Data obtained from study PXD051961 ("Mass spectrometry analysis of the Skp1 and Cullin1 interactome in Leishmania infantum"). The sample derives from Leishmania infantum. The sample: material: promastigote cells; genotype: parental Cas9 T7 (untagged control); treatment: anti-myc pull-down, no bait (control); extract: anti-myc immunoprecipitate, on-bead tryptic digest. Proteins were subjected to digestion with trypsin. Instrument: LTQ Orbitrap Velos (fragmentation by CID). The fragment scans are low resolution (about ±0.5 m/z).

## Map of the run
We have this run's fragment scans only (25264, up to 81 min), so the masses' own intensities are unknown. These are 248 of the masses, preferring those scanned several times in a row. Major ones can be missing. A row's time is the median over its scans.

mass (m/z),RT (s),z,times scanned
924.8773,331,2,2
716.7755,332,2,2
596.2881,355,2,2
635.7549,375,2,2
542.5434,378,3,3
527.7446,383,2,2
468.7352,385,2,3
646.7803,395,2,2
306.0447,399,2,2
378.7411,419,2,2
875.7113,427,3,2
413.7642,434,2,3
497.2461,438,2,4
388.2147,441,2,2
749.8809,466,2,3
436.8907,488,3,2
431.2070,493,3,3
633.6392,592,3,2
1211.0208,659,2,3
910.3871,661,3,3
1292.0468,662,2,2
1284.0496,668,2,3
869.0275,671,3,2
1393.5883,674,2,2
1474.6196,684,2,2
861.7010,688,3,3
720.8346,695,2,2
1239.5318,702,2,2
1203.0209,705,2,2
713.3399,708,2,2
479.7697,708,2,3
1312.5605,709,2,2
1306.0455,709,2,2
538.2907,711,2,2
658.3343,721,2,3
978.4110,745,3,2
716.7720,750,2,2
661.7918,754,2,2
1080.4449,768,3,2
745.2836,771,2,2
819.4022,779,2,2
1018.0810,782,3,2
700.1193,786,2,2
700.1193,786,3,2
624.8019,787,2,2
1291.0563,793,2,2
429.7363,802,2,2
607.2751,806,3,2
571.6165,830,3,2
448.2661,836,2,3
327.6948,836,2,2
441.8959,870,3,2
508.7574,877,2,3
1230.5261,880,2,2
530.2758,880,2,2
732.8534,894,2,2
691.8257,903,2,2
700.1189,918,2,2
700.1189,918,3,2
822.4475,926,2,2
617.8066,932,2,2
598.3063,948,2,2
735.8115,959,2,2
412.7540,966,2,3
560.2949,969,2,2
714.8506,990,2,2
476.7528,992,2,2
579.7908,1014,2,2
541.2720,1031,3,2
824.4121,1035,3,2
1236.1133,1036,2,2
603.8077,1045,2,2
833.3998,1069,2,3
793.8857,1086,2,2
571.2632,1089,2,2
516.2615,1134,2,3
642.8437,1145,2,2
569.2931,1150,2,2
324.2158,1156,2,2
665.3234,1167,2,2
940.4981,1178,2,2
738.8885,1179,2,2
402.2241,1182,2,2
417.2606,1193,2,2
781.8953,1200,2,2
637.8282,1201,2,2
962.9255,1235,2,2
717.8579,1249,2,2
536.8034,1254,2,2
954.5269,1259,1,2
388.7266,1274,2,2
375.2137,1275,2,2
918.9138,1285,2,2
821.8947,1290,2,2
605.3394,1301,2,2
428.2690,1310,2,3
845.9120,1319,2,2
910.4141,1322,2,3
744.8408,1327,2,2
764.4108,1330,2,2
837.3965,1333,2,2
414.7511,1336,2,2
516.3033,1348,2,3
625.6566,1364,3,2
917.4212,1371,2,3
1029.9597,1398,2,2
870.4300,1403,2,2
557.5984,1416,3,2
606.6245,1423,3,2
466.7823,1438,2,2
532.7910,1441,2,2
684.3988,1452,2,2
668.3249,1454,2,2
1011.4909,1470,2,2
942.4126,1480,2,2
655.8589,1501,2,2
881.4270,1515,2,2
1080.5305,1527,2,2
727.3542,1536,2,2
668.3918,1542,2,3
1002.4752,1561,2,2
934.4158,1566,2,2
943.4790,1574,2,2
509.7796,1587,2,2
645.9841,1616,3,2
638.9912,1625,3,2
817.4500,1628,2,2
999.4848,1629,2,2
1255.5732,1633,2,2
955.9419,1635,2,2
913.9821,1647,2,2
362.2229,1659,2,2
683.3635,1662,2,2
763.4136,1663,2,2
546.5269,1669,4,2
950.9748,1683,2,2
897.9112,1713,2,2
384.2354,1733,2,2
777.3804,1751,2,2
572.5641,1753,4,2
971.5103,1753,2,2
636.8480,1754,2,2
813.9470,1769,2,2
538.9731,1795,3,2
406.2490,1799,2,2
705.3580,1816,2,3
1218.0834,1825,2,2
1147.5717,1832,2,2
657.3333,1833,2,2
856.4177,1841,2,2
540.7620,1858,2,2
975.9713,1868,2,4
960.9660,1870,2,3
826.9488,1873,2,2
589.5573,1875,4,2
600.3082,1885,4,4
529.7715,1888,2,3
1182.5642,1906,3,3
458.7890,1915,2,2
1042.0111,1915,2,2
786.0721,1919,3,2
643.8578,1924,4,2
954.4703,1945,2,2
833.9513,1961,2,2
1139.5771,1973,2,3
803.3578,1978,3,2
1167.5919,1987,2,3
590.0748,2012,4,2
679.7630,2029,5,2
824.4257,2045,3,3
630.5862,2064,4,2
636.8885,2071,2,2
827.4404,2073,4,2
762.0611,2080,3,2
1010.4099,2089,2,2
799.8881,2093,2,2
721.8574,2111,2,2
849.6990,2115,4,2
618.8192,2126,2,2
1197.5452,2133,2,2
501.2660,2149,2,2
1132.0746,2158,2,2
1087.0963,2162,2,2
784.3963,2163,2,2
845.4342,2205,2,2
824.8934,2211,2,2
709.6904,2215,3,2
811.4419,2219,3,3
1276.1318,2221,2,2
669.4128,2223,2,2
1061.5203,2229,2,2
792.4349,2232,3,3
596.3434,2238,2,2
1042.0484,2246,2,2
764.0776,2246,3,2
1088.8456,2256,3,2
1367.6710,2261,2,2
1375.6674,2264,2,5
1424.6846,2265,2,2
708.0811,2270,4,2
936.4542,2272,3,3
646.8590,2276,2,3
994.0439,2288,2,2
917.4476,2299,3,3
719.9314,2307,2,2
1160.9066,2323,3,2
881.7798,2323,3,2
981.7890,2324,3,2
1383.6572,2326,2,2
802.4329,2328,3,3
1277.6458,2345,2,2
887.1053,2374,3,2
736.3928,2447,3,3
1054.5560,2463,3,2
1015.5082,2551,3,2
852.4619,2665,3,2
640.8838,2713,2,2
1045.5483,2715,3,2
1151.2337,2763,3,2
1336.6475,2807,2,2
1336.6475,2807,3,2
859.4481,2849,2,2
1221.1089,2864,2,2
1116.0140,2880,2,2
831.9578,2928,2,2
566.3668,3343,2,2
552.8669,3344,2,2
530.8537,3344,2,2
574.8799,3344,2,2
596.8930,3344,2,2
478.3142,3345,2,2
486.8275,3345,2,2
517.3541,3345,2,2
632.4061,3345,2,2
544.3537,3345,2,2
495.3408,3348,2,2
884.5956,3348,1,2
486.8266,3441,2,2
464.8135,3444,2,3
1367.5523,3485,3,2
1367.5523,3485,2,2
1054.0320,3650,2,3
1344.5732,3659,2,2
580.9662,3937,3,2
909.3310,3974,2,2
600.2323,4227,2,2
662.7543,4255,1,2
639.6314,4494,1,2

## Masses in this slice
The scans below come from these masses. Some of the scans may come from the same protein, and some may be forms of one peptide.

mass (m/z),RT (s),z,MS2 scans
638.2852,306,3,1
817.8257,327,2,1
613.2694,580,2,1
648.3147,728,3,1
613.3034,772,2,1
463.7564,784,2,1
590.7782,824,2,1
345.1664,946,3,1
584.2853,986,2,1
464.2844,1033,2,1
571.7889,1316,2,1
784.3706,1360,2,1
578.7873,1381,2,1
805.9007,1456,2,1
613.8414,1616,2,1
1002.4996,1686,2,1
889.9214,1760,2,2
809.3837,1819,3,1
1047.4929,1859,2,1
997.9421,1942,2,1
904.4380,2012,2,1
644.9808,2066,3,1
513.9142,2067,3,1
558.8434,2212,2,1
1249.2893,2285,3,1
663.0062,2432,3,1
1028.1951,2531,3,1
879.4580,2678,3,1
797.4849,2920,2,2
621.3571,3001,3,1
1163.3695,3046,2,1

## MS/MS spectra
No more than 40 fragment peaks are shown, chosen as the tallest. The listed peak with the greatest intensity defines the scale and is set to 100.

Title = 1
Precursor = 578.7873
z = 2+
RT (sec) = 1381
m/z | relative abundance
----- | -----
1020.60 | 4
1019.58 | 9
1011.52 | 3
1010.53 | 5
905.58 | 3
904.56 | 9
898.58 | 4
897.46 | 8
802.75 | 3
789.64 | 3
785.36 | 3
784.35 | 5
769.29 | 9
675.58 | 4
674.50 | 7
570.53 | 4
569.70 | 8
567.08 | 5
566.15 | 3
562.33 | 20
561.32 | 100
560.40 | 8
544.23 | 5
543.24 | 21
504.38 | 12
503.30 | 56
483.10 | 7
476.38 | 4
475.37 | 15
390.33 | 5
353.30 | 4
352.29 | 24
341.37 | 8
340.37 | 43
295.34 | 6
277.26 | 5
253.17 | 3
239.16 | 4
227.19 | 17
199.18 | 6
Ions assigned: 504.38: y4, 561.32: y5, 674.50: y6, 789.64: y7, 904.56: y8, 1019.58: y9, 253.17: b2, 483.10: b4, 784.35: b7, 897.46: b8, 1010.53: b9, 340.37: a3, 562.33: y5 isotope, 675.58: y6 isotope, 785.36: b7 isotope, 898.58: b8 isotope, 905.58: y8 isotope, 1011.52: b9 isotope, 1020.60: y9 isotope
Sequence: HDDDIGMLLK
Probability correct: 0.99
From: Histone H2A (H2A5, Q8WT33)

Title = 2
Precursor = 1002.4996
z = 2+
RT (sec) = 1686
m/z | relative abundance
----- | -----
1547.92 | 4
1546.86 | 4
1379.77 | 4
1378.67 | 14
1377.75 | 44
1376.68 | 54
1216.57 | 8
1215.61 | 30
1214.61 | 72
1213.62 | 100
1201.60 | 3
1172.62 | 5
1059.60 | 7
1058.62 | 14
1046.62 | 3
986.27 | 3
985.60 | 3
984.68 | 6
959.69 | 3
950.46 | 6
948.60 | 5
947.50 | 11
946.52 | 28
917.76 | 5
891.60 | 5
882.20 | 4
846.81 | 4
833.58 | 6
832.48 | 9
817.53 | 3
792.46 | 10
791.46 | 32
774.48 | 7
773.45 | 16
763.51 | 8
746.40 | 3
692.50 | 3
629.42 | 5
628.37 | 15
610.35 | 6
Ions assigned: 832.48: y7, 946.52: y8, 1213.62: y11, 1376.68: y12, 1546.86: y14, 817.53: y15 2+, 882.20: y16 2+, 628.37: b7, 791.46: b8, 1058.62: b11, 1172.62: b12, 610.35: b7-H2O, 773.45: b8-H2O, 763.51: a8, 629.42: b7 isotope, 774.48: b8-H2O isotope, 792.46: b8 isotope, 833.58: y7 isotope, 947.50: y8 isotope, 1059.60: b11 isotope, 1214.61: y11 isotope, 1377.75: y12 isotope, 1547.92: y14 isotope
Sequence: AVAESGIYPAVNPLEC[Carbamidomethyl]ASR
Probability correct: 0.99
From: ATP synthase subunit beta (LINJ_25_1210, A0A381MM20)

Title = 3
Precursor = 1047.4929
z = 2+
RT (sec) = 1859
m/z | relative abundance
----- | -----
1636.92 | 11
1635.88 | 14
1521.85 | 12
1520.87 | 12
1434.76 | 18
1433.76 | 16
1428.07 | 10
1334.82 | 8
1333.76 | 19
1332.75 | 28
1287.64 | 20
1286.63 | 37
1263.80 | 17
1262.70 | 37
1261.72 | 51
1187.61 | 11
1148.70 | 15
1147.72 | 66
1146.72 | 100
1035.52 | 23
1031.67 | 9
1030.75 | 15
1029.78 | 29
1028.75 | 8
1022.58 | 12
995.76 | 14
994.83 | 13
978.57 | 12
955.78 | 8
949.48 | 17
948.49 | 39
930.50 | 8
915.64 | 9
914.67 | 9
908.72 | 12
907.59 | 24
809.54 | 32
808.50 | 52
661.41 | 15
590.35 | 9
Ions assigned: 590.35: y5, 808.50: y7, 907.59: y8, 978.57: y9, 1146.72: y11, 1261.72: y12, 1332.75: y13, 1433.76: y14, 1520.87: y15, 1635.88: y16, 948.49: b9, 1187.61: b12, 1286.63: b13, 930.50: b9-H2O, 661.41: y6 or b6, 809.54: y7 isotope, 908.72: y8 isotope, 949.48: b9 isotope, 1147.72: y11 isotope, 1262.70: y12 isotope, 1287.64: b13 isotope, 1333.76: y13 isotope, 1521.85: y15 isotope, 1636.92: y16 isotope
Sequence: ANC[Carbamidomethyl]IDSTADPAAVFASEVQK
Probability correct: 0.99
From: Putative fibrillarin (LINJ_19_0090, E9AGR2)

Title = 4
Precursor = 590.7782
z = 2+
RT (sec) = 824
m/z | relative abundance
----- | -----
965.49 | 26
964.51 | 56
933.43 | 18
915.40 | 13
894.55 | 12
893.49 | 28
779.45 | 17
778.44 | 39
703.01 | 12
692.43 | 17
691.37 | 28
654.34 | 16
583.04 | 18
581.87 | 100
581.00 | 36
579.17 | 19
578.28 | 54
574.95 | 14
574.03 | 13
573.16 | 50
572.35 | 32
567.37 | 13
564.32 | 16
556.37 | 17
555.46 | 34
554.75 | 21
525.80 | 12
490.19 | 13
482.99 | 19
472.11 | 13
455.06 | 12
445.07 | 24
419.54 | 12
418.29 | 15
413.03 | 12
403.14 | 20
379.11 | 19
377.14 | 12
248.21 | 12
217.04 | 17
Ions assigned: 248.21: y2, 418.29: y4, 578.28: y5, 691.37: y6, 778.44: y7, 893.49: y8, 964.51: y9, 482.99: y9 2+, 217.04: b2, 403.14: b4, 490.19: b5, 933.43: b9, 472.11: b5-H2O, 915.40: b9-H2O, 581.87: prec-H2O 2+, 579.17: y5 isotope, 779.45: y7 isotope, 894.55: y8 isotope, 965.49: y9 isotope
Sequence: TDADSIC[Carbamidomethyl]AVTK
Probability correct: 0.99
From: 60S_acidic_ribosomal_protein_-_putative (LINF_150009100, A0A6L0WZ13)

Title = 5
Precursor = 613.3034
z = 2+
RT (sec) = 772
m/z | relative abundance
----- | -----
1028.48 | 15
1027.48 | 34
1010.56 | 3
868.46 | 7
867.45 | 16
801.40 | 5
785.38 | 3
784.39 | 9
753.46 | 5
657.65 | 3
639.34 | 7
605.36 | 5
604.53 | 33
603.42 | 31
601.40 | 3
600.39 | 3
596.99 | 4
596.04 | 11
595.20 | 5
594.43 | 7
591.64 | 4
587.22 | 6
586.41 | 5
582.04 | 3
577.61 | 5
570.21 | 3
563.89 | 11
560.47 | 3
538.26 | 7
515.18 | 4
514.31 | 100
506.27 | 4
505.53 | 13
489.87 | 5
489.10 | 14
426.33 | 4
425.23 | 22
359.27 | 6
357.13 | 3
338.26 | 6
Ions assigned: 338.26: y2, 425.23: y3, 538.26: y4, 639.34: y5, 753.46: y6, 867.45: y7, 1027.48: y8, 514.31: y8 2+, 563.89: y9 2+, 359.27: b3, 587.22: b5, 801.40: b7, 505.53: y8-H2O 2+, 570.21: b5-NH3, 784.39: b7-NH3, 604.53: prec-H2O 2+, 426.33: y3 isotope, 785.38: b7-NH3 isotope, 868.46: y7 isotope, 1028.48: y8 isotope
Sequence: VVC[Carbamidomethyl]NNTLSYR
Probability correct: 0.99
From: ATP_synthase_-_putative (LINF_360039100, A0A6L0XSD1)

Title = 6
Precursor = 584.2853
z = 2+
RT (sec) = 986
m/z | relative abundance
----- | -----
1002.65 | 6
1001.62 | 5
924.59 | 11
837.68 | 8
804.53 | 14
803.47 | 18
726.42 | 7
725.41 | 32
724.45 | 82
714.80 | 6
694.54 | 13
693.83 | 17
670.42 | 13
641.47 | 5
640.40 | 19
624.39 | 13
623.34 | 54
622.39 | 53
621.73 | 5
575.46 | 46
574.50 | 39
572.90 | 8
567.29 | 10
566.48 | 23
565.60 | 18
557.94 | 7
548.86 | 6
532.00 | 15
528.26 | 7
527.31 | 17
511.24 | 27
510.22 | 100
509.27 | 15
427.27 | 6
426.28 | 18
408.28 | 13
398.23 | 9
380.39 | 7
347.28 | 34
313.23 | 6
Ions assigned: 347.28: y3, 510.22: y4, 623.34: y5, 724.45: y6, 924.59: y8, 313.23: b3-H2O, 426.28: b4-H2O, 527.31: b5-H2O, 640.40: b6-H2O, 803.47: b7-H2O, 575.46: prec-H2O 2+, 511.24: y4 isotope, 624.39: y5 isotope, 725.41: y6 isotope
Sequence: ENSITIYGDR
Probability correct: 0.99
From: RNA helicase (LINJ_07_0130, A4HT33)

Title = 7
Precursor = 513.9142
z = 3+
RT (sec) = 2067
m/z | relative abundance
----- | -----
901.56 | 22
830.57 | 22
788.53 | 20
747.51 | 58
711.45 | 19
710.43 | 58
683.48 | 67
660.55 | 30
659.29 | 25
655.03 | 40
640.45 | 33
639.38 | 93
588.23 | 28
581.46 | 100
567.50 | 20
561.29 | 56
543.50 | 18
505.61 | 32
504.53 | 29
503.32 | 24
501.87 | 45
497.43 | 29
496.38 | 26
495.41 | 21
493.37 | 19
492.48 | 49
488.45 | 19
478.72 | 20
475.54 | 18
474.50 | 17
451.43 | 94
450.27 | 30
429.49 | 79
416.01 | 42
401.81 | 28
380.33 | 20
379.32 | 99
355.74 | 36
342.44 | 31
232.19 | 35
Ions assigned: 232.19: y2, 379.32: y3, 639.38: y5, 710.43: y6, 355.74: y6 2+, 429.49: y7 2+, 478.72: y8 2+, 342.44: b7 2+, 830.57: b8, 416.01: b8 2+, 901.56: b9, 451.43: b9 2+, 581.46: b11 2+, 655.03: b12 2+, 683.48: b13 2+ or b7, 380.33: y3 isotope, 640.45: y5 isotope, 711.45: y6 isotope
Sequence: GGKPEDVFAEMFGR
Probability correct: 0.90
From: pyruvate dehydrogenase (acetyl-transferring) (LINF_180019200, A0A6L0XCM8)

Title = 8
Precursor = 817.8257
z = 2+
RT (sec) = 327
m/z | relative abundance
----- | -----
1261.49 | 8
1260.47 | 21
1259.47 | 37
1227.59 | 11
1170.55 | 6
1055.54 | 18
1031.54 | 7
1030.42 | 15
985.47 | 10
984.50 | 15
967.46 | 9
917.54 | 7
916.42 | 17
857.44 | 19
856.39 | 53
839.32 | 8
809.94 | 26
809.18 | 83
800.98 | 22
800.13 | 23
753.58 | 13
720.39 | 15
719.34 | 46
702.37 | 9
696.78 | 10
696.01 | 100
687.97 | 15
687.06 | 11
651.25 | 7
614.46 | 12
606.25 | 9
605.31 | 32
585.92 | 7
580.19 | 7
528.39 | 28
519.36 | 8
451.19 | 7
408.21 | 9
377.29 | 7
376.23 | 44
Ions assigned: 376.23: y4, 605.31: y7, 719.34: y8, 856.39: y9, 984.50: y10, 1055.54: y11, 528.39: y11 2+, 1170.55: y12, 585.92: y12 2+, 1227.59: y13, 614.46: y13 2+, 696.01: y14 2+, 753.58: y15 2+, 408.21: b3, 580.19: b5, 651.25: b6, 916.42: b8, 1030.42: b9, 1259.47: b12, 839.32: y9-NH3, 967.46: y10-NH3, 519.36: y11-H2O 2+, 687.06: y14-H2O 2+, 702.37: b14 2+ or y8-NH3, 809.18: prec-H2O 2+, 377.29: y4 isotope, 606.25: y7 isotope, 720.39: y8 isotope, 857.44: y9 isotope, 917.54: b8 isotope, 985.47: y10 isotope, 1031.54: b9 isotope, 1260.47: b12 isotope
Sequence: [Acetyl]-SDYGDAQHNGGDSGGR
Probability correct: 0.99
From: RNA helicase (LINJ_07_0130, A4HT33)

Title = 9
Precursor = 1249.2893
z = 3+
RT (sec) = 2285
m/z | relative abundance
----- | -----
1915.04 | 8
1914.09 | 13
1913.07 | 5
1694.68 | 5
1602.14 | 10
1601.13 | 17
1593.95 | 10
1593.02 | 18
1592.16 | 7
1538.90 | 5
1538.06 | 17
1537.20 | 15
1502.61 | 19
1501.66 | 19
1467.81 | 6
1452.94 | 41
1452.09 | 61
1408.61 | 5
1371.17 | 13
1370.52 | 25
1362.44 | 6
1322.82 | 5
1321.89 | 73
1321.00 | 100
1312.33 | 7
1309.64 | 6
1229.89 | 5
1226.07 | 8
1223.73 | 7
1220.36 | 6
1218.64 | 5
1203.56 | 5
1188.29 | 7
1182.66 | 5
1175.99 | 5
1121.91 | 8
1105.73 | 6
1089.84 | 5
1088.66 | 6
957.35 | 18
Ions assigned: -
Sequence: not identified

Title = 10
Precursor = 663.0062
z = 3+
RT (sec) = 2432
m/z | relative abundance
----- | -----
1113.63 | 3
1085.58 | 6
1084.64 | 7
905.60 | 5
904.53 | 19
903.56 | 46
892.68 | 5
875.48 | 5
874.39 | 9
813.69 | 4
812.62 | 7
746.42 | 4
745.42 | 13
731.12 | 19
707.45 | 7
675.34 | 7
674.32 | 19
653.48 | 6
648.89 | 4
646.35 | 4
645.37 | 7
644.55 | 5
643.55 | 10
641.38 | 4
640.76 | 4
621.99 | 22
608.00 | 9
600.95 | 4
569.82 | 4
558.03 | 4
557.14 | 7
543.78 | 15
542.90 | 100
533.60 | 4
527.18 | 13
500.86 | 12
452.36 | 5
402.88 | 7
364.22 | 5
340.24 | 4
Ions assigned: 364.22: y3, 527.18: y4, 674.32: y5, 745.42: y6, 874.39: y7, 1084.64: y9, 542.90: y9 2+, 707.45: b6, 402.88: b7 2+, 903.56: b8, 452.36: b8 2+, 500.86: b9 2+, 1113.63: b10, 621.99: b11 2+, 731.12: b13 2+, 812.62: b14 2+, 892.68: b15 2+, 675.34: y5 isotope, 746.42: y6 isotope, 875.48: y7 isotope, 904.53: b8 isotope
Sequence: DIVHELPVPLEAFYC[Carbamidomethyl]GK
Probability correct: 0.99
From: Heat_shock_protein_DNAJ_-_putative (LINF_270032200, A0A6L0XT40)

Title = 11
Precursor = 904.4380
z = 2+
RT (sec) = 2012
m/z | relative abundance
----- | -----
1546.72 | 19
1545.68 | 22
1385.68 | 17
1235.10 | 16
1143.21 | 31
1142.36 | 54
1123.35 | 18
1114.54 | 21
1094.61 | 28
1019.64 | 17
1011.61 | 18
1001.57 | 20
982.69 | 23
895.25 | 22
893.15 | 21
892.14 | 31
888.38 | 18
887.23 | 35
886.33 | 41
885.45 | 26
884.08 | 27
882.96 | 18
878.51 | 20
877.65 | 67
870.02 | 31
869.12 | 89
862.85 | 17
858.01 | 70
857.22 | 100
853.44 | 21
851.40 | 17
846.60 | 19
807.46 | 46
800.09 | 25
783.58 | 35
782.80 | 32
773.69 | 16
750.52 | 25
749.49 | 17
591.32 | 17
Ions assigned: 591.32: y6, 807.46: y8, 1019.64: y10, 1001.57: b9, 895.25: prec-H2O 2+
Sequence: C[Carbamidomethyl]TGLVEELVSEGC[Carbamidomethyl]AGVK
Probability correct: 0.45
From: Paraflagellar rod protein 1 (Q66V59), if the peptide is right

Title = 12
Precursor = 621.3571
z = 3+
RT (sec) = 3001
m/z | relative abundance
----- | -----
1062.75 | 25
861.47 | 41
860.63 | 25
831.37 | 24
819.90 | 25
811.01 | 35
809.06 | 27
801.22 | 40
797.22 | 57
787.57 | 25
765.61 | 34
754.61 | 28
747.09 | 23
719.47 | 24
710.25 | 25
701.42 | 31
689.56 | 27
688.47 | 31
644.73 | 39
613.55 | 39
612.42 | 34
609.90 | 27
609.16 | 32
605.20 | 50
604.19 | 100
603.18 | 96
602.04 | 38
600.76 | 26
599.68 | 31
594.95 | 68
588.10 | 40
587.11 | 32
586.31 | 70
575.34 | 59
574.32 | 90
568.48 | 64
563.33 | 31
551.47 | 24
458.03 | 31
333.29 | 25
Ions assigned: 333.29: y3, 688.47: y6, 754.61: y13 2+, 811.01: y14 2+, 860.63: y15 2+, 861.47: b8, 588.10: b11 2+, 644.73: b12 2+, 765.61: b14 2+, 809.06: b15 2+
Sequence: AAVLEYLTAELLELSVK
Probability correct: 0.99
From: Histone H2A (H2A5, Q8WT33)

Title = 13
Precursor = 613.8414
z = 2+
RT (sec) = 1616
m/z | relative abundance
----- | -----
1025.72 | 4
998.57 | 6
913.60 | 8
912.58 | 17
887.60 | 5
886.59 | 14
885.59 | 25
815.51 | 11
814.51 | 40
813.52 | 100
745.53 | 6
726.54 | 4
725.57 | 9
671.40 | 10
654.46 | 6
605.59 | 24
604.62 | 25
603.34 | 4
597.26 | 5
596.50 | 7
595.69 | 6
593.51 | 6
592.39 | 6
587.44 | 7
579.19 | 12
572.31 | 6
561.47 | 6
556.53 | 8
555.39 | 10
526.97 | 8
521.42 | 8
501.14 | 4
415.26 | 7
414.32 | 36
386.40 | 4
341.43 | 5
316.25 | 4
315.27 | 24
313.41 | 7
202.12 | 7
Ions assigned: 603.34: y5, 813.52: y7, 912.58: y8, 1025.72: y9, 202.12: b2, 315.27: b3, 414.32: b4, 386.40: a4, 596.50: a6, 604.62: prec-H2O 2+, 415.26: b4 isotope, 814.51: y7 isotope, 913.60: y8 isotope
Sequence: SNIVPILEDAR
Probability correct: 0.90
From: Putative fibrillarin (LINJ_19_0090, E9AGR2)

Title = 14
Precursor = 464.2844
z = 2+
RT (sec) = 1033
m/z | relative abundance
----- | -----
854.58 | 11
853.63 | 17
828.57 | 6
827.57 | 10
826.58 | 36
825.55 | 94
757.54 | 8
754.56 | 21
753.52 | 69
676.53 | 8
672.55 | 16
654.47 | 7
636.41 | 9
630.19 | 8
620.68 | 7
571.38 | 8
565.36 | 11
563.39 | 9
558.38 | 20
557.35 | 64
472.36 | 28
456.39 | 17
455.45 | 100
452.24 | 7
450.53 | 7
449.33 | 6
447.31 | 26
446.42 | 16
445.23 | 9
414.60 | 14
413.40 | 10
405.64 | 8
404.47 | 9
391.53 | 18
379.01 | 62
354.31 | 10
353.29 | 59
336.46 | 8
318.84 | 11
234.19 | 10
Ions assigned: 472.36: y4, 571.38: y5, 672.55: y6, 753.52: b8, 636.41: b7-H2O, 455.45: prec-H2O 2+, 754.56: b8 isotope
Sequence: LAATVPTVR
Probability correct: 0.98
From: Fatty acid transporter protein-like protein (LINJ_24_1850, E9AH85)

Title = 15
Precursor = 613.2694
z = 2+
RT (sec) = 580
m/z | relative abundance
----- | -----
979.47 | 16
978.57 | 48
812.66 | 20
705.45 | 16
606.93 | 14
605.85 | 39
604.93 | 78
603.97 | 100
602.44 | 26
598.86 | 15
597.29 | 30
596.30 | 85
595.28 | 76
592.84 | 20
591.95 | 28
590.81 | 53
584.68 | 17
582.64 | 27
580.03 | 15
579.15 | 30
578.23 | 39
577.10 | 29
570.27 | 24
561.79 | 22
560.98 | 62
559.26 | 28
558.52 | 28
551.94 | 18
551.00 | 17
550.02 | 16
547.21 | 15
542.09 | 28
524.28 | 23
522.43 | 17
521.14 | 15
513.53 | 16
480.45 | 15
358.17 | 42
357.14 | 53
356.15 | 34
Ions assigned: 547.21: y5, 705.45: y7, 978.57: y10, 521.14: b5, 578.23: b6, 603.97: prec-H2O 2+, 979.47: y10 isotope
Sequence: SC[Carbamidomethyl]TGDGTAMVAR
Probability correct: 0.90
From: Succinate dehydrogenase [ubiquinone] flavoprotein subunit, mitochondrial (LINF_240021800, A0A6L0XET1)

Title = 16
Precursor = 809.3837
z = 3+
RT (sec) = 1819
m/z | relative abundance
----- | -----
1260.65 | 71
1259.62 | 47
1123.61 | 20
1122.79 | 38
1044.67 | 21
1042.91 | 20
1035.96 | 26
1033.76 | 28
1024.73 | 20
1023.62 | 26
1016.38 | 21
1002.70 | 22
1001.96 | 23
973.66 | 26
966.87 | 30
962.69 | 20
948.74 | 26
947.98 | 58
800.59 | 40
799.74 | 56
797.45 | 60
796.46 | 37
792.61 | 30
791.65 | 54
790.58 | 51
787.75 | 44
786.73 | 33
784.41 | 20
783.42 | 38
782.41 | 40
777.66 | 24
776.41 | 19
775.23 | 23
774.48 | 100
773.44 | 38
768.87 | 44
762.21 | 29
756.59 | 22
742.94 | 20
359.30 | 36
Ions assigned: -
Sequence: unassigned

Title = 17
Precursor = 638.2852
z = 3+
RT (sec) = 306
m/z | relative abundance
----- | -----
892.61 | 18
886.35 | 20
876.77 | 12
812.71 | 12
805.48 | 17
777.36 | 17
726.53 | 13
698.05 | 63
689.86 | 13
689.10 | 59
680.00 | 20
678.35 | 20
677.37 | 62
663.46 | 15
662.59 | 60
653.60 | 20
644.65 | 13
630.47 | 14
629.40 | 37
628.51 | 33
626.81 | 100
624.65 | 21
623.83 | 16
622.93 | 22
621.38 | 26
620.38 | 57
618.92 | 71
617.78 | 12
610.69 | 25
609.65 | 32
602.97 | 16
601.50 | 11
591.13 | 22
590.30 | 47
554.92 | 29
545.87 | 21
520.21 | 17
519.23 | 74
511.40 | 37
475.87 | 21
Ions assigned: 519.23: y5, 590.30: y6, 677.37: y7, 805.48: y8, 892.61: y9, 475.87: b10 2+, 511.40: b11 2+, 554.92: b12 2+, 618.92: b13 2+, 662.59: b14 2+, 698.05: b15 2+, 726.53: b16 2+, 812.71: b18 2+ or y17-H2O 2+, 520.21: y5 isotope, 591.13: y6 isotope, 678.35: y7 isotope
Sequence: AAEASAHSPQASQSAGDGDR
Probability correct: 0.99
From: Hypothetical_protein (LINF_080015800, A0A6L0WTH3)

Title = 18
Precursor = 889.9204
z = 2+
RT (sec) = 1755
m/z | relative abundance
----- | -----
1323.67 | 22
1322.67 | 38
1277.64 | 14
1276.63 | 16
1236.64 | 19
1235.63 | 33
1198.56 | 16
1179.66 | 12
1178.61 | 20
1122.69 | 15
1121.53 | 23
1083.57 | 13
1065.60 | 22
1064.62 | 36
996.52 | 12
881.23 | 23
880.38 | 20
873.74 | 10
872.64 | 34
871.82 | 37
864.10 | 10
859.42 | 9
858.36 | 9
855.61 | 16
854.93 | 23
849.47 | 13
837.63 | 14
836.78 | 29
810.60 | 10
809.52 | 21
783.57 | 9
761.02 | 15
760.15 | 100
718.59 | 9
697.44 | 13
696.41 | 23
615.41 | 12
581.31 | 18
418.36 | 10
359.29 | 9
Ions assigned: 418.36: y3, 581.31: y4, 696.41: y5, 809.52: y6, 880.38: y7, 1064.62: y9, 1121.53: y10, 1178.61: y11, 1235.63: y12, 1322.67: y13, 718.59: y14 2+, 1083.57: b12, 1198.56: b13, 881.23: prec-H2O 2+, 697.44: y5 isotope, 810.60: y6 isotope, 1122.69: y10 isotope, 1179.66: y11 isotope, 1236.64: y12 isotope, 1323.67: y13 isotope
Sequence: LDDISGGGPSALDYGWR
Probability correct: 0.99
From: Cytochrome_oxidase_subunit_IX_-_putative (LINF_360082300, A0A6L0XTK0)

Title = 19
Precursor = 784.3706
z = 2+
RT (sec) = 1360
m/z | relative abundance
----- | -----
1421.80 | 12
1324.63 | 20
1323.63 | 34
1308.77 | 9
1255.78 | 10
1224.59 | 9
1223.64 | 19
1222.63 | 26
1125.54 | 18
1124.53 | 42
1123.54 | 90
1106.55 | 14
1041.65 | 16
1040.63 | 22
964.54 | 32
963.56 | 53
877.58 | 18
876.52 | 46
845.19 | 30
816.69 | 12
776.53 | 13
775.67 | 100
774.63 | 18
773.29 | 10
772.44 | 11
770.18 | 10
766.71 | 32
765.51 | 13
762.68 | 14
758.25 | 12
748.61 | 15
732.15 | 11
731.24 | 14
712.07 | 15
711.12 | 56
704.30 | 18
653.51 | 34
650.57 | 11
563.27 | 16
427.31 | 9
Ions assigned: 563.27: y5, 876.52: y8, 963.56: y9, 1123.54: y10, 1222.63: y11, 1323.63: y12, 711.12: y13 2+, 1421.80: b13, 1106.55: y10-NH3, 653.51: y12-H2O 2+, 427.31: b4-H2O, 775.67: prec-H2O 2+, 877.58: y8 isotope, 964.54: y9 isotope, 1124.53: y10 isotope, 1223.64: y11 isotope, 1324.63: y12 isotope
Sequence: FPTVC[Carbamidomethyl]SPSESLTDK
Probability correct: 0.99
From: 60S_ribosomal_protein_L10a_-_putative (LINF_180011500, A0A6L0XAA5)

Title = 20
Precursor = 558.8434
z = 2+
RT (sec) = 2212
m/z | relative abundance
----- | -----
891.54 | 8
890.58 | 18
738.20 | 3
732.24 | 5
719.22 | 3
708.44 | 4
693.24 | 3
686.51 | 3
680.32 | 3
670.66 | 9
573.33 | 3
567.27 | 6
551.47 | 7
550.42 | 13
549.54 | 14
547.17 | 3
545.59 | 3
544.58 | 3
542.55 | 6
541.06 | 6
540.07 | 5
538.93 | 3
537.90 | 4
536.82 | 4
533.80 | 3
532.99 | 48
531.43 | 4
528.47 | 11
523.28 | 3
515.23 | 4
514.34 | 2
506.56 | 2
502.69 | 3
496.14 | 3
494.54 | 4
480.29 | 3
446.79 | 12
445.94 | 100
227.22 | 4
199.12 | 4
Ions assigned: 480.29: y4, 567.27: y5, 680.32: y6, 890.58: y8, 445.94: y8 2+, 227.22: b2, 199.12: a2, 891.54: y8 isotope
Sequence: LLPLLSFTGR
Probability correct: 0.99
From: Hypothetical_protein_-_conserved (LINF_340012900, A0A6L0XNX5)

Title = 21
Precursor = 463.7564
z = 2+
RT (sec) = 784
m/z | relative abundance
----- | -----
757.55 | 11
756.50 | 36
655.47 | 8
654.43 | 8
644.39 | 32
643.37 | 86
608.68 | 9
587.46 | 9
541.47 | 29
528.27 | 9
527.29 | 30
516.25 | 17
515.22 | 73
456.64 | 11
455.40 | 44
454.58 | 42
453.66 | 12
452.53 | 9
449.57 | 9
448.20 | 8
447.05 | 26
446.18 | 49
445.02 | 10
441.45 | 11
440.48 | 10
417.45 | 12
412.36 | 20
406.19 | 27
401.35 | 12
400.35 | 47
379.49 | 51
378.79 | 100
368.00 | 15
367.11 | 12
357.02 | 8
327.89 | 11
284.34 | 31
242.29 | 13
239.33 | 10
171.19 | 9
Ions assigned: 400.35: y3, 515.22: y4, 643.37: y5, 756.50: y6, 378.79: y6 2+, 171.19: b2, 284.34: b3, 412.36: b4, 527.29: b5, 454.58: prec-H2O 2+, 401.35: y3 isotope, 516.25: y4 isotope, 528.27: b5 isotope, 644.39: y5 isotope, 757.55: y6 isotope
Sequence: GLLQDPQR
Probability correct: 0.98
From: Putative calpain-like cysteine peptidase (LINJ_27_0500, A4I2N5)

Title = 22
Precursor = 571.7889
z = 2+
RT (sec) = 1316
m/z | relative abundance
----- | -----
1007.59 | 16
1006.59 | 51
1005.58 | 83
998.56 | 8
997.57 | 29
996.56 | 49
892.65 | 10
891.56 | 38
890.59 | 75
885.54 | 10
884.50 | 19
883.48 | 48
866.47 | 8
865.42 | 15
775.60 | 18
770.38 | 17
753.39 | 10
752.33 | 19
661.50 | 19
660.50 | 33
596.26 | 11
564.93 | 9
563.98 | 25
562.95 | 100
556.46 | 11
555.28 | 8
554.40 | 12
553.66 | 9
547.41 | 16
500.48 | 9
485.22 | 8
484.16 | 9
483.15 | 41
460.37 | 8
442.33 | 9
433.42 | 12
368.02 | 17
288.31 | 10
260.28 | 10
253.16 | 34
Ions assigned: 260.28: y2, 460.37: y4, 547.41: y5, 660.50: y6, 775.60: y7, 890.59: y8, 1005.58: y9, 253.16: b2, 483.15: b4, 596.26: b5, 770.38: b7, 883.48: b8, 996.56: b9, 752.33: b7-H2O, 865.42: b8-H2O, 442.33: y4-H2O or b8 2+, 562.95: prec-H2O 2+, 484.16: b4 isotope, 661.50: y6 isotope, 753.39: b7-H2O isotope, 866.47: b8-H2O isotope, 884.50: b8 isotope, 891.56: y8 isotope, 997.57: b9 isotope, 1006.59: y9 isotope
Sequence: HDDDISSLLK
Probability correct: 0.99
From: a variant or close relative of Histone H2A (H2A5, Q8WT33)

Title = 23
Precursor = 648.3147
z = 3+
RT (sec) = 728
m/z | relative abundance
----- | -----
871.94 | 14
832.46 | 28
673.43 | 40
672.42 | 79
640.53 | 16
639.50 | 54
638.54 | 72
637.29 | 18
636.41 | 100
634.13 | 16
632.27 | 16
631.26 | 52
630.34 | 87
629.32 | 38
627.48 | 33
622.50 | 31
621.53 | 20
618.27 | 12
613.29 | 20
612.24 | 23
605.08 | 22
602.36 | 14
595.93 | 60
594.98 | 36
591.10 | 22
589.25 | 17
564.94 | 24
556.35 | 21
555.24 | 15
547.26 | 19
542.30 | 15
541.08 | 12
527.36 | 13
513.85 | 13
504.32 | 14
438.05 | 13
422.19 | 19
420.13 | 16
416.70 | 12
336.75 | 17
Ions assigned: 504.32: y5, 672.42: y7, 336.75: y7 2+, 832.46: y8, 416.70: y8 2+, 871.94: y18 2+, 556.35: b12 2+, 636.41: b13 2+, 527.36: b6-H2O, 627.48: b13-H2O 2+, 673.43: y7 isotope
Sequence: ISSISGHTADAAC[Carbamidomethyl]PAGATQK
Probability correct: 0.90
From: Phosphodiesterase (LINF_150022900, A0A6L0WV57)

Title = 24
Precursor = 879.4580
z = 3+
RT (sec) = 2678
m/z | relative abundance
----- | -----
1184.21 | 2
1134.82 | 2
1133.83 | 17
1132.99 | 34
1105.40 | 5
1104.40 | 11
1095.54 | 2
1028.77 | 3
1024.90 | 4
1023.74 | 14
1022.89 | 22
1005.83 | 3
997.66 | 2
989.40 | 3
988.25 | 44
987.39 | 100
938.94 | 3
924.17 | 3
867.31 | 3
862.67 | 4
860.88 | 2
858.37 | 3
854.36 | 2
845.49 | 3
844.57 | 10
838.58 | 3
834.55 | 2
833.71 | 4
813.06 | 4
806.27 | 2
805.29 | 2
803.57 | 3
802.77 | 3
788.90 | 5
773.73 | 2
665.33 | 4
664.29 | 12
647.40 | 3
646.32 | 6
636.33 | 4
Ions assigned: 833.71: y15 2+, 987.39: y18 2+, 1022.89: y19 2+, 1104.40: y20 2+, 1132.99: y21 2+, 664.29: b7, 858.37: b9, 646.32: b7-H2O, 647.40: b7-H2O isotope, 665.33: b7 isotope
Sequence: DSAVGYAPPLGPADPVDVIPFFVHR
Probability correct: 0.90
From: Hypothetical_protein_-_conserved (LINF_080010800, A0A6L0WR05)

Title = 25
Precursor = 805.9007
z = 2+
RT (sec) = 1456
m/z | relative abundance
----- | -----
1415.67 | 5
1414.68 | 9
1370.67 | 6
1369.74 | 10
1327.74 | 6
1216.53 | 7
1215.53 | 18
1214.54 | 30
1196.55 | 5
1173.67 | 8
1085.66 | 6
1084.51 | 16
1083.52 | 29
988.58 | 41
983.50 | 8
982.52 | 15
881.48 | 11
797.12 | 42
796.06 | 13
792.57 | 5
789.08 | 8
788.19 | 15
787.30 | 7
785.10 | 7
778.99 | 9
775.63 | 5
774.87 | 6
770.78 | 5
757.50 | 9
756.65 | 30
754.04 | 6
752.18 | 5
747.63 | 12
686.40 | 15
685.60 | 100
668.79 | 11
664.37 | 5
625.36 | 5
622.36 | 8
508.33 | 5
Ions assigned: 622.36: y6, 881.48: y8, 982.52: y9, 1083.52: y10, 1214.54: y11, 1327.74: y12, 664.37: y12 2+, 1414.68: y13, 756.65: y14 2+, 1196.55: y11-H2O, 797.12: prec-H2O 2+, 983.50: y9 isotope, 1084.51: y10 isotope, 1215.53: y11 isotope, 1415.67: y13 isotope
Sequence: VPSIMTTC[Carbamidomethyl]VYGGTPK
Probability correct: 0.99
From: RNA helicase (LINJ_07_0130, A4HT33)

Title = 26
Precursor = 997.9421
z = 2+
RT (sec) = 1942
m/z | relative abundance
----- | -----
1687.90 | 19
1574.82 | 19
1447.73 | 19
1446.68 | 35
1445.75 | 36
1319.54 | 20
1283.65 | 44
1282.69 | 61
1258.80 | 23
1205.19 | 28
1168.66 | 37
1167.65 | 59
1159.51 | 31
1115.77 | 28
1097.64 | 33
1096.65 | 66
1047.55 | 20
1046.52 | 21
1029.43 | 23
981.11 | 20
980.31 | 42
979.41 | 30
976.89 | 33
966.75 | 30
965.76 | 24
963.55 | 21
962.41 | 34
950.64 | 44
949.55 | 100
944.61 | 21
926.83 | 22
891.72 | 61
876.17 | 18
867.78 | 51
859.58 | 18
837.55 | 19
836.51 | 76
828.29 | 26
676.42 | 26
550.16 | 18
Ions assigned: 676.42: y6, 836.51: y7, 949.55: y8, 1096.65: y9, 1167.65: y10, 1282.69: y11, 1445.75: y12, 1687.90: y14, 550.16: b4, 828.29: b6, 1046.52: b8, 1159.51: b9, 1319.54: b10, 1029.43: b8-NH3, 837.55: y7 isotope, 950.64: y8 isotope, 1097.64: y9 isotope, 1168.66: y10 isotope, 1283.65: y11 isotope, 1446.68: y12 isotope
Sequence: M[Oxidation]C[Carbamidomethyl]NQYDAFLC[Carbamidomethyl]SESIIK
Probability correct: 0.99
From: 60S_ribosomal_protein_L10a_-_putative (LINF_180011500, A0A6L0XAA5)

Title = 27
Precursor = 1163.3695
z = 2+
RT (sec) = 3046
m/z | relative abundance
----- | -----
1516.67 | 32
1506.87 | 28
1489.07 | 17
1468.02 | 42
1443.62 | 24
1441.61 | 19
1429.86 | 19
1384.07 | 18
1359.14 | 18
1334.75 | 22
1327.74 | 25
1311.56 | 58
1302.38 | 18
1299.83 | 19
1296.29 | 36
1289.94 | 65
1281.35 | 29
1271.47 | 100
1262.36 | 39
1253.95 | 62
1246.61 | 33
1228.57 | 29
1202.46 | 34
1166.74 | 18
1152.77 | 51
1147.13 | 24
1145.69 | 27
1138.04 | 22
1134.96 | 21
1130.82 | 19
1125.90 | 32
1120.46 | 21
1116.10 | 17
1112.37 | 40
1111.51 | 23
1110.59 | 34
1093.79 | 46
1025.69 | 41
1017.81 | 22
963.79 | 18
Ions assigned: -
Sequence: unidentified

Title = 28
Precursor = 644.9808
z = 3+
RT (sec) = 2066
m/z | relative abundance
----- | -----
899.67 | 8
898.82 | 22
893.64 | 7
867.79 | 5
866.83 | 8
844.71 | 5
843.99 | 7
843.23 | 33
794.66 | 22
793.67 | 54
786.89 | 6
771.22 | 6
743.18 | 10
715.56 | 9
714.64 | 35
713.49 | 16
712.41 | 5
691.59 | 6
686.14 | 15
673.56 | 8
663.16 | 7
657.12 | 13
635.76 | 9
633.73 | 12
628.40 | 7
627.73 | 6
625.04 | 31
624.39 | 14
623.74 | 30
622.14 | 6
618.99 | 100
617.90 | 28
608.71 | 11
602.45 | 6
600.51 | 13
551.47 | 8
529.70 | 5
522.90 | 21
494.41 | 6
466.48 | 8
Ions assigned: 712.41: y6, 600.51: y10 2+, 657.12: y11 2+, 713.49: y12 2+, 793.67: y13 2+, 843.23: y14 2+, 893.64: y15 2+
Sequence: M[Oxidation]TVC[Carbamidomethyl]LLC[Carbamidomethyl]DLVHEDIAK
Probability correct: 0.90
From: 60S_ribosomal_protein_L10a_-_putative (LINF_180011500, A0A6L0XAA5)

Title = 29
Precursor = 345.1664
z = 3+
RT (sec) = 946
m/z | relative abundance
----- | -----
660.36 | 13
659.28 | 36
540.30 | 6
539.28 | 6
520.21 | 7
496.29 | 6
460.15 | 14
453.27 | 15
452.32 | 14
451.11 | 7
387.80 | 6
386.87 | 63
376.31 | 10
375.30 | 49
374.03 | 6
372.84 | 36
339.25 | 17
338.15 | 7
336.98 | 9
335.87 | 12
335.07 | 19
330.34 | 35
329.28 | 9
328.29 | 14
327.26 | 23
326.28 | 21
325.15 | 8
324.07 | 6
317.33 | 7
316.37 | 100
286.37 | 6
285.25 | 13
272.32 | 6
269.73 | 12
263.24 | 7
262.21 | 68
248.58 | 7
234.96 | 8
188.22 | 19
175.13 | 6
Ions assigned: 175.13: y1, 262.21: y2, 375.30: y3, 188.22: y3 2+, 269.73: y4 2+, 460.15: y7 2+, 496.29: b4, 248.58: b4 2+, 659.28: b5, 330.34: b5 2+, 386.87: b6 2+, 339.25: prec-H2O 3+, 376.31: y3 isotope, 660.36: b5 isotope
Sequence: DHGWYISR
Probability correct: 0.98
From: pyruvate dehydrogenase (acetyl-transferring) (LINF_180019200, A0A6L0XCM8)

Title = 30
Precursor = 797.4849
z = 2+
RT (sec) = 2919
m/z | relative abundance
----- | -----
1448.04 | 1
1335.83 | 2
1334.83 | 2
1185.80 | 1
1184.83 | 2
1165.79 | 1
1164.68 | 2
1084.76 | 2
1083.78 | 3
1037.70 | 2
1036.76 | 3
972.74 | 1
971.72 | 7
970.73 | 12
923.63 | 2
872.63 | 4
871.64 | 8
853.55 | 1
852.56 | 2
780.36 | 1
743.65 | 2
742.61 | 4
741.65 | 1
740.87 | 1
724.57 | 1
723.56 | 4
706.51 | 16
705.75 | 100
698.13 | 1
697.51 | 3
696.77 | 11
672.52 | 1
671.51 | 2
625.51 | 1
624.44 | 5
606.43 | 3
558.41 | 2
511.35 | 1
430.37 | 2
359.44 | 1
Ions assigned: 430.37: y4, 558.41: y5, 671.51: y6, 742.61: y7, 871.64: y8, 970.73: y9, 1083.78: y10, 705.75: y13 2+, 511.35: b5, 624.44: b6, 723.56: b7, 852.56: b8, 923.63: b9, 1036.76: b10, 1164.68: b11, 1334.83: b13, 696.77: y13-H2O 2+, 606.43: b6-H2O, 625.51: b6 isotope, 672.52: y6 isotope, 743.65: y7 isotope, 872.63: y8 isotope, 971.72: y9 isotope, 1037.70: b10 isotope, 1084.76: y10 isotope, 1165.79: b11 isotope, 1335.83: b13 isotope
Sequence: IAPQTLVEAIQAVLK
Probability correct: 0.99
From: 60S_ribosomal_protein_L10a_-_putative (LINF_180011500, A0A6L0XAA5)

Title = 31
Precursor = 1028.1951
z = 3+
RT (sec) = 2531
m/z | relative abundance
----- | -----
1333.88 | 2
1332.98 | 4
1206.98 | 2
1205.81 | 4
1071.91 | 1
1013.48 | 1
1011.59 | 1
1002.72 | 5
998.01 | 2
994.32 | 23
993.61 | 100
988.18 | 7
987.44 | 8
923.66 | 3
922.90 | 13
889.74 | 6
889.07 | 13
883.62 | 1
Ions assigned: -
Sequence: none found

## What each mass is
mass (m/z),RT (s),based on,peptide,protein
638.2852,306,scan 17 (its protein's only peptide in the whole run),AAEASAHSPQASQSAGDGDR,Hypothetical_protein (A0A6L0WTH3) (rests on one peptide)
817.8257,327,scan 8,[Acetyl]-SDYGDAQHNGGDSGGR,RNA helicase (A4HT33)
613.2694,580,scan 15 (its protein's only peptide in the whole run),SC[Carbamidomethyl]TGDGTAMVAR,"Succinate dehydrogenase [ubiquinone] flavoprotein subunit, mitochondrial (A0A6L0XET1) (rests on one peptide)"
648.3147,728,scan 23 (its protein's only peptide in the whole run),ISSISGHTADAAC[Carbamidomethyl]PAGATQK,Phosphodiesterase (A0A6L0WV57) (rests on one peptide)
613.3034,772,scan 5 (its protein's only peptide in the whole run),VVC[Carbamidomethyl]NNTLSYR,ATP_synthase_-_putative (A0A6L0XSD1) (rests on one peptide)
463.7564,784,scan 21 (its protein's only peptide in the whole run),GLLQDPQR,Putative calpain-like cysteine peptidase (A4I2N5) (rests on one peptide)
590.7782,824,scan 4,TDADSIC[Carbamidomethyl]AVTK,60S_acidic_ribosomal_protein_-_putative (A0A6L0WZ13)
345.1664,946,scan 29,DHGWYISR,pyruvate dehydrogenase (acetyl-transferring) (A0A6L0XCM8)
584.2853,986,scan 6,ENSITIYGDR,RNA helicase (A4HT33)
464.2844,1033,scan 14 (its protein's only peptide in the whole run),LAATVPTVR,Fatty acid transporter protein-like protein (E9AH85) (rests on one peptide)
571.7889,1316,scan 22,HDDDISSLLK,a variant or close relative of H2A5
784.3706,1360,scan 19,FPTVC[Carbamidomethyl]SPSESLTDK,60S_ribosomal_protein_L10a_-_putative (A0A6L0XAA5)
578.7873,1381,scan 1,HDDDIGMLLK,H2A5
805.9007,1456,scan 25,VPSIMTTC[Carbamidomethyl]VYGGTPK,RNA helicase (A4HT33)
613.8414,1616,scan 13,SNIVPILEDAR,Putative fibrillarin (E9AGR2)
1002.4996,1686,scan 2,AVAESGIYPAVNPLEC[Carbamidomethyl]ASR,ATP synthase subunit beta (A0A381MM20)
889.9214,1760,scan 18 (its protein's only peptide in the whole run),LDDISGGGPSALDYGWR,Cytochrome_oxidase_subunit_IX_-_putative (A0A6L0XTK0) (rests on one peptide)
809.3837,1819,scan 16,unknown,-
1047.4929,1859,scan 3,ANC[Carbamidomethyl]IDSTADPAAVFASEVQK,Putative fibrillarin (E9AGR2)
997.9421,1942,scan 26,M[Oxidation]C[Carbamidomethyl]NQYDAFLC[Carbamidomethyl]SESIIK,60S_ribosomal_protein_L10a_-_putative (A0A6L0XAA5)
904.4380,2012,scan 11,C[Carbamidomethyl]TGLVEELVSEGC[Carbamidomethyl]AGVK (only a guess),"Paraflagellar rod protein 1 (Q66V59), if the peptide is right"
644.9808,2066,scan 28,M[Oxidation]TVC[Carbamidomethyl]LLC[Carbamidomethyl]DLVHEDIAK,60S_ribosomal_protein_L10a_-_putative (A0A6L0XAA5)
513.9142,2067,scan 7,GGKPEDVFAEMFGR,pyruvate dehydrogenase (acetyl-transferring) (A0A6L0XCM8)
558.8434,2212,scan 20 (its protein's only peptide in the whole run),LLPLLSFTGR,Hypothetical_protein_-_conserved (A0A6L0XNX5) (rests on one peptide)
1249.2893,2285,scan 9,unknown,-
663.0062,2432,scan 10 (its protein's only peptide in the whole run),DIVHELPVPLEAFYC[Carbamidomethyl]GK,Heat_shock_protein_DNAJ_-_putative (A0A6L0XT40) (rests on one peptide)
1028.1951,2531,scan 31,unknown,-
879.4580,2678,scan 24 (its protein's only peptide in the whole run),DSAVGYAPPLGPADPVDVIPFFVHR,Hypothetical_protein_-_conserved (A0A6L0WR05) (rests on one peptide)
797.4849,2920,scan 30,IAPQTLVEAIQAVLK,60S_ribosomal_protein_L10a_-_putative (A0A6L0XAA5)
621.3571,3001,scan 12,AAVLEYLTAELLELSVK,H2A5
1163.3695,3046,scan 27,unknown,-

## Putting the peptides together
- Scans 1, 12 and 22: 3 peptides of Histone H2A (H2A5, Q8WT33) or of its close relatives.
- Scans 3 and 13: 2 peptides of Putative fibrillarin (LINJ_19_0090, E9AGR2). These scans cover residues 181-191 and 240-259 of its 294 residues.
- Scans 6, 8 and 25: 3 peptides of RNA helicase (LINJ_07_0130, A4HT33). These scans cover residues 2-17, 113-122 and 228-242 of its 485 residues.
- Scans 7 and 29: 2 peptides of pyruvate dehydrogenase (acetyl-transferring) (LINF_180019200, A0A6L0XCM8). These scans cover residues 106-127 of its 378 residues.
- Scans 19, 26, 28 and 30: 4 peptides of 60S_ribosomal_protein_L10a_-_putative (LINF_180011500, A0A6L0XAA5). These scans cover residues 4-18, 60-75, 100-115 and 131-144 of its 214 residues.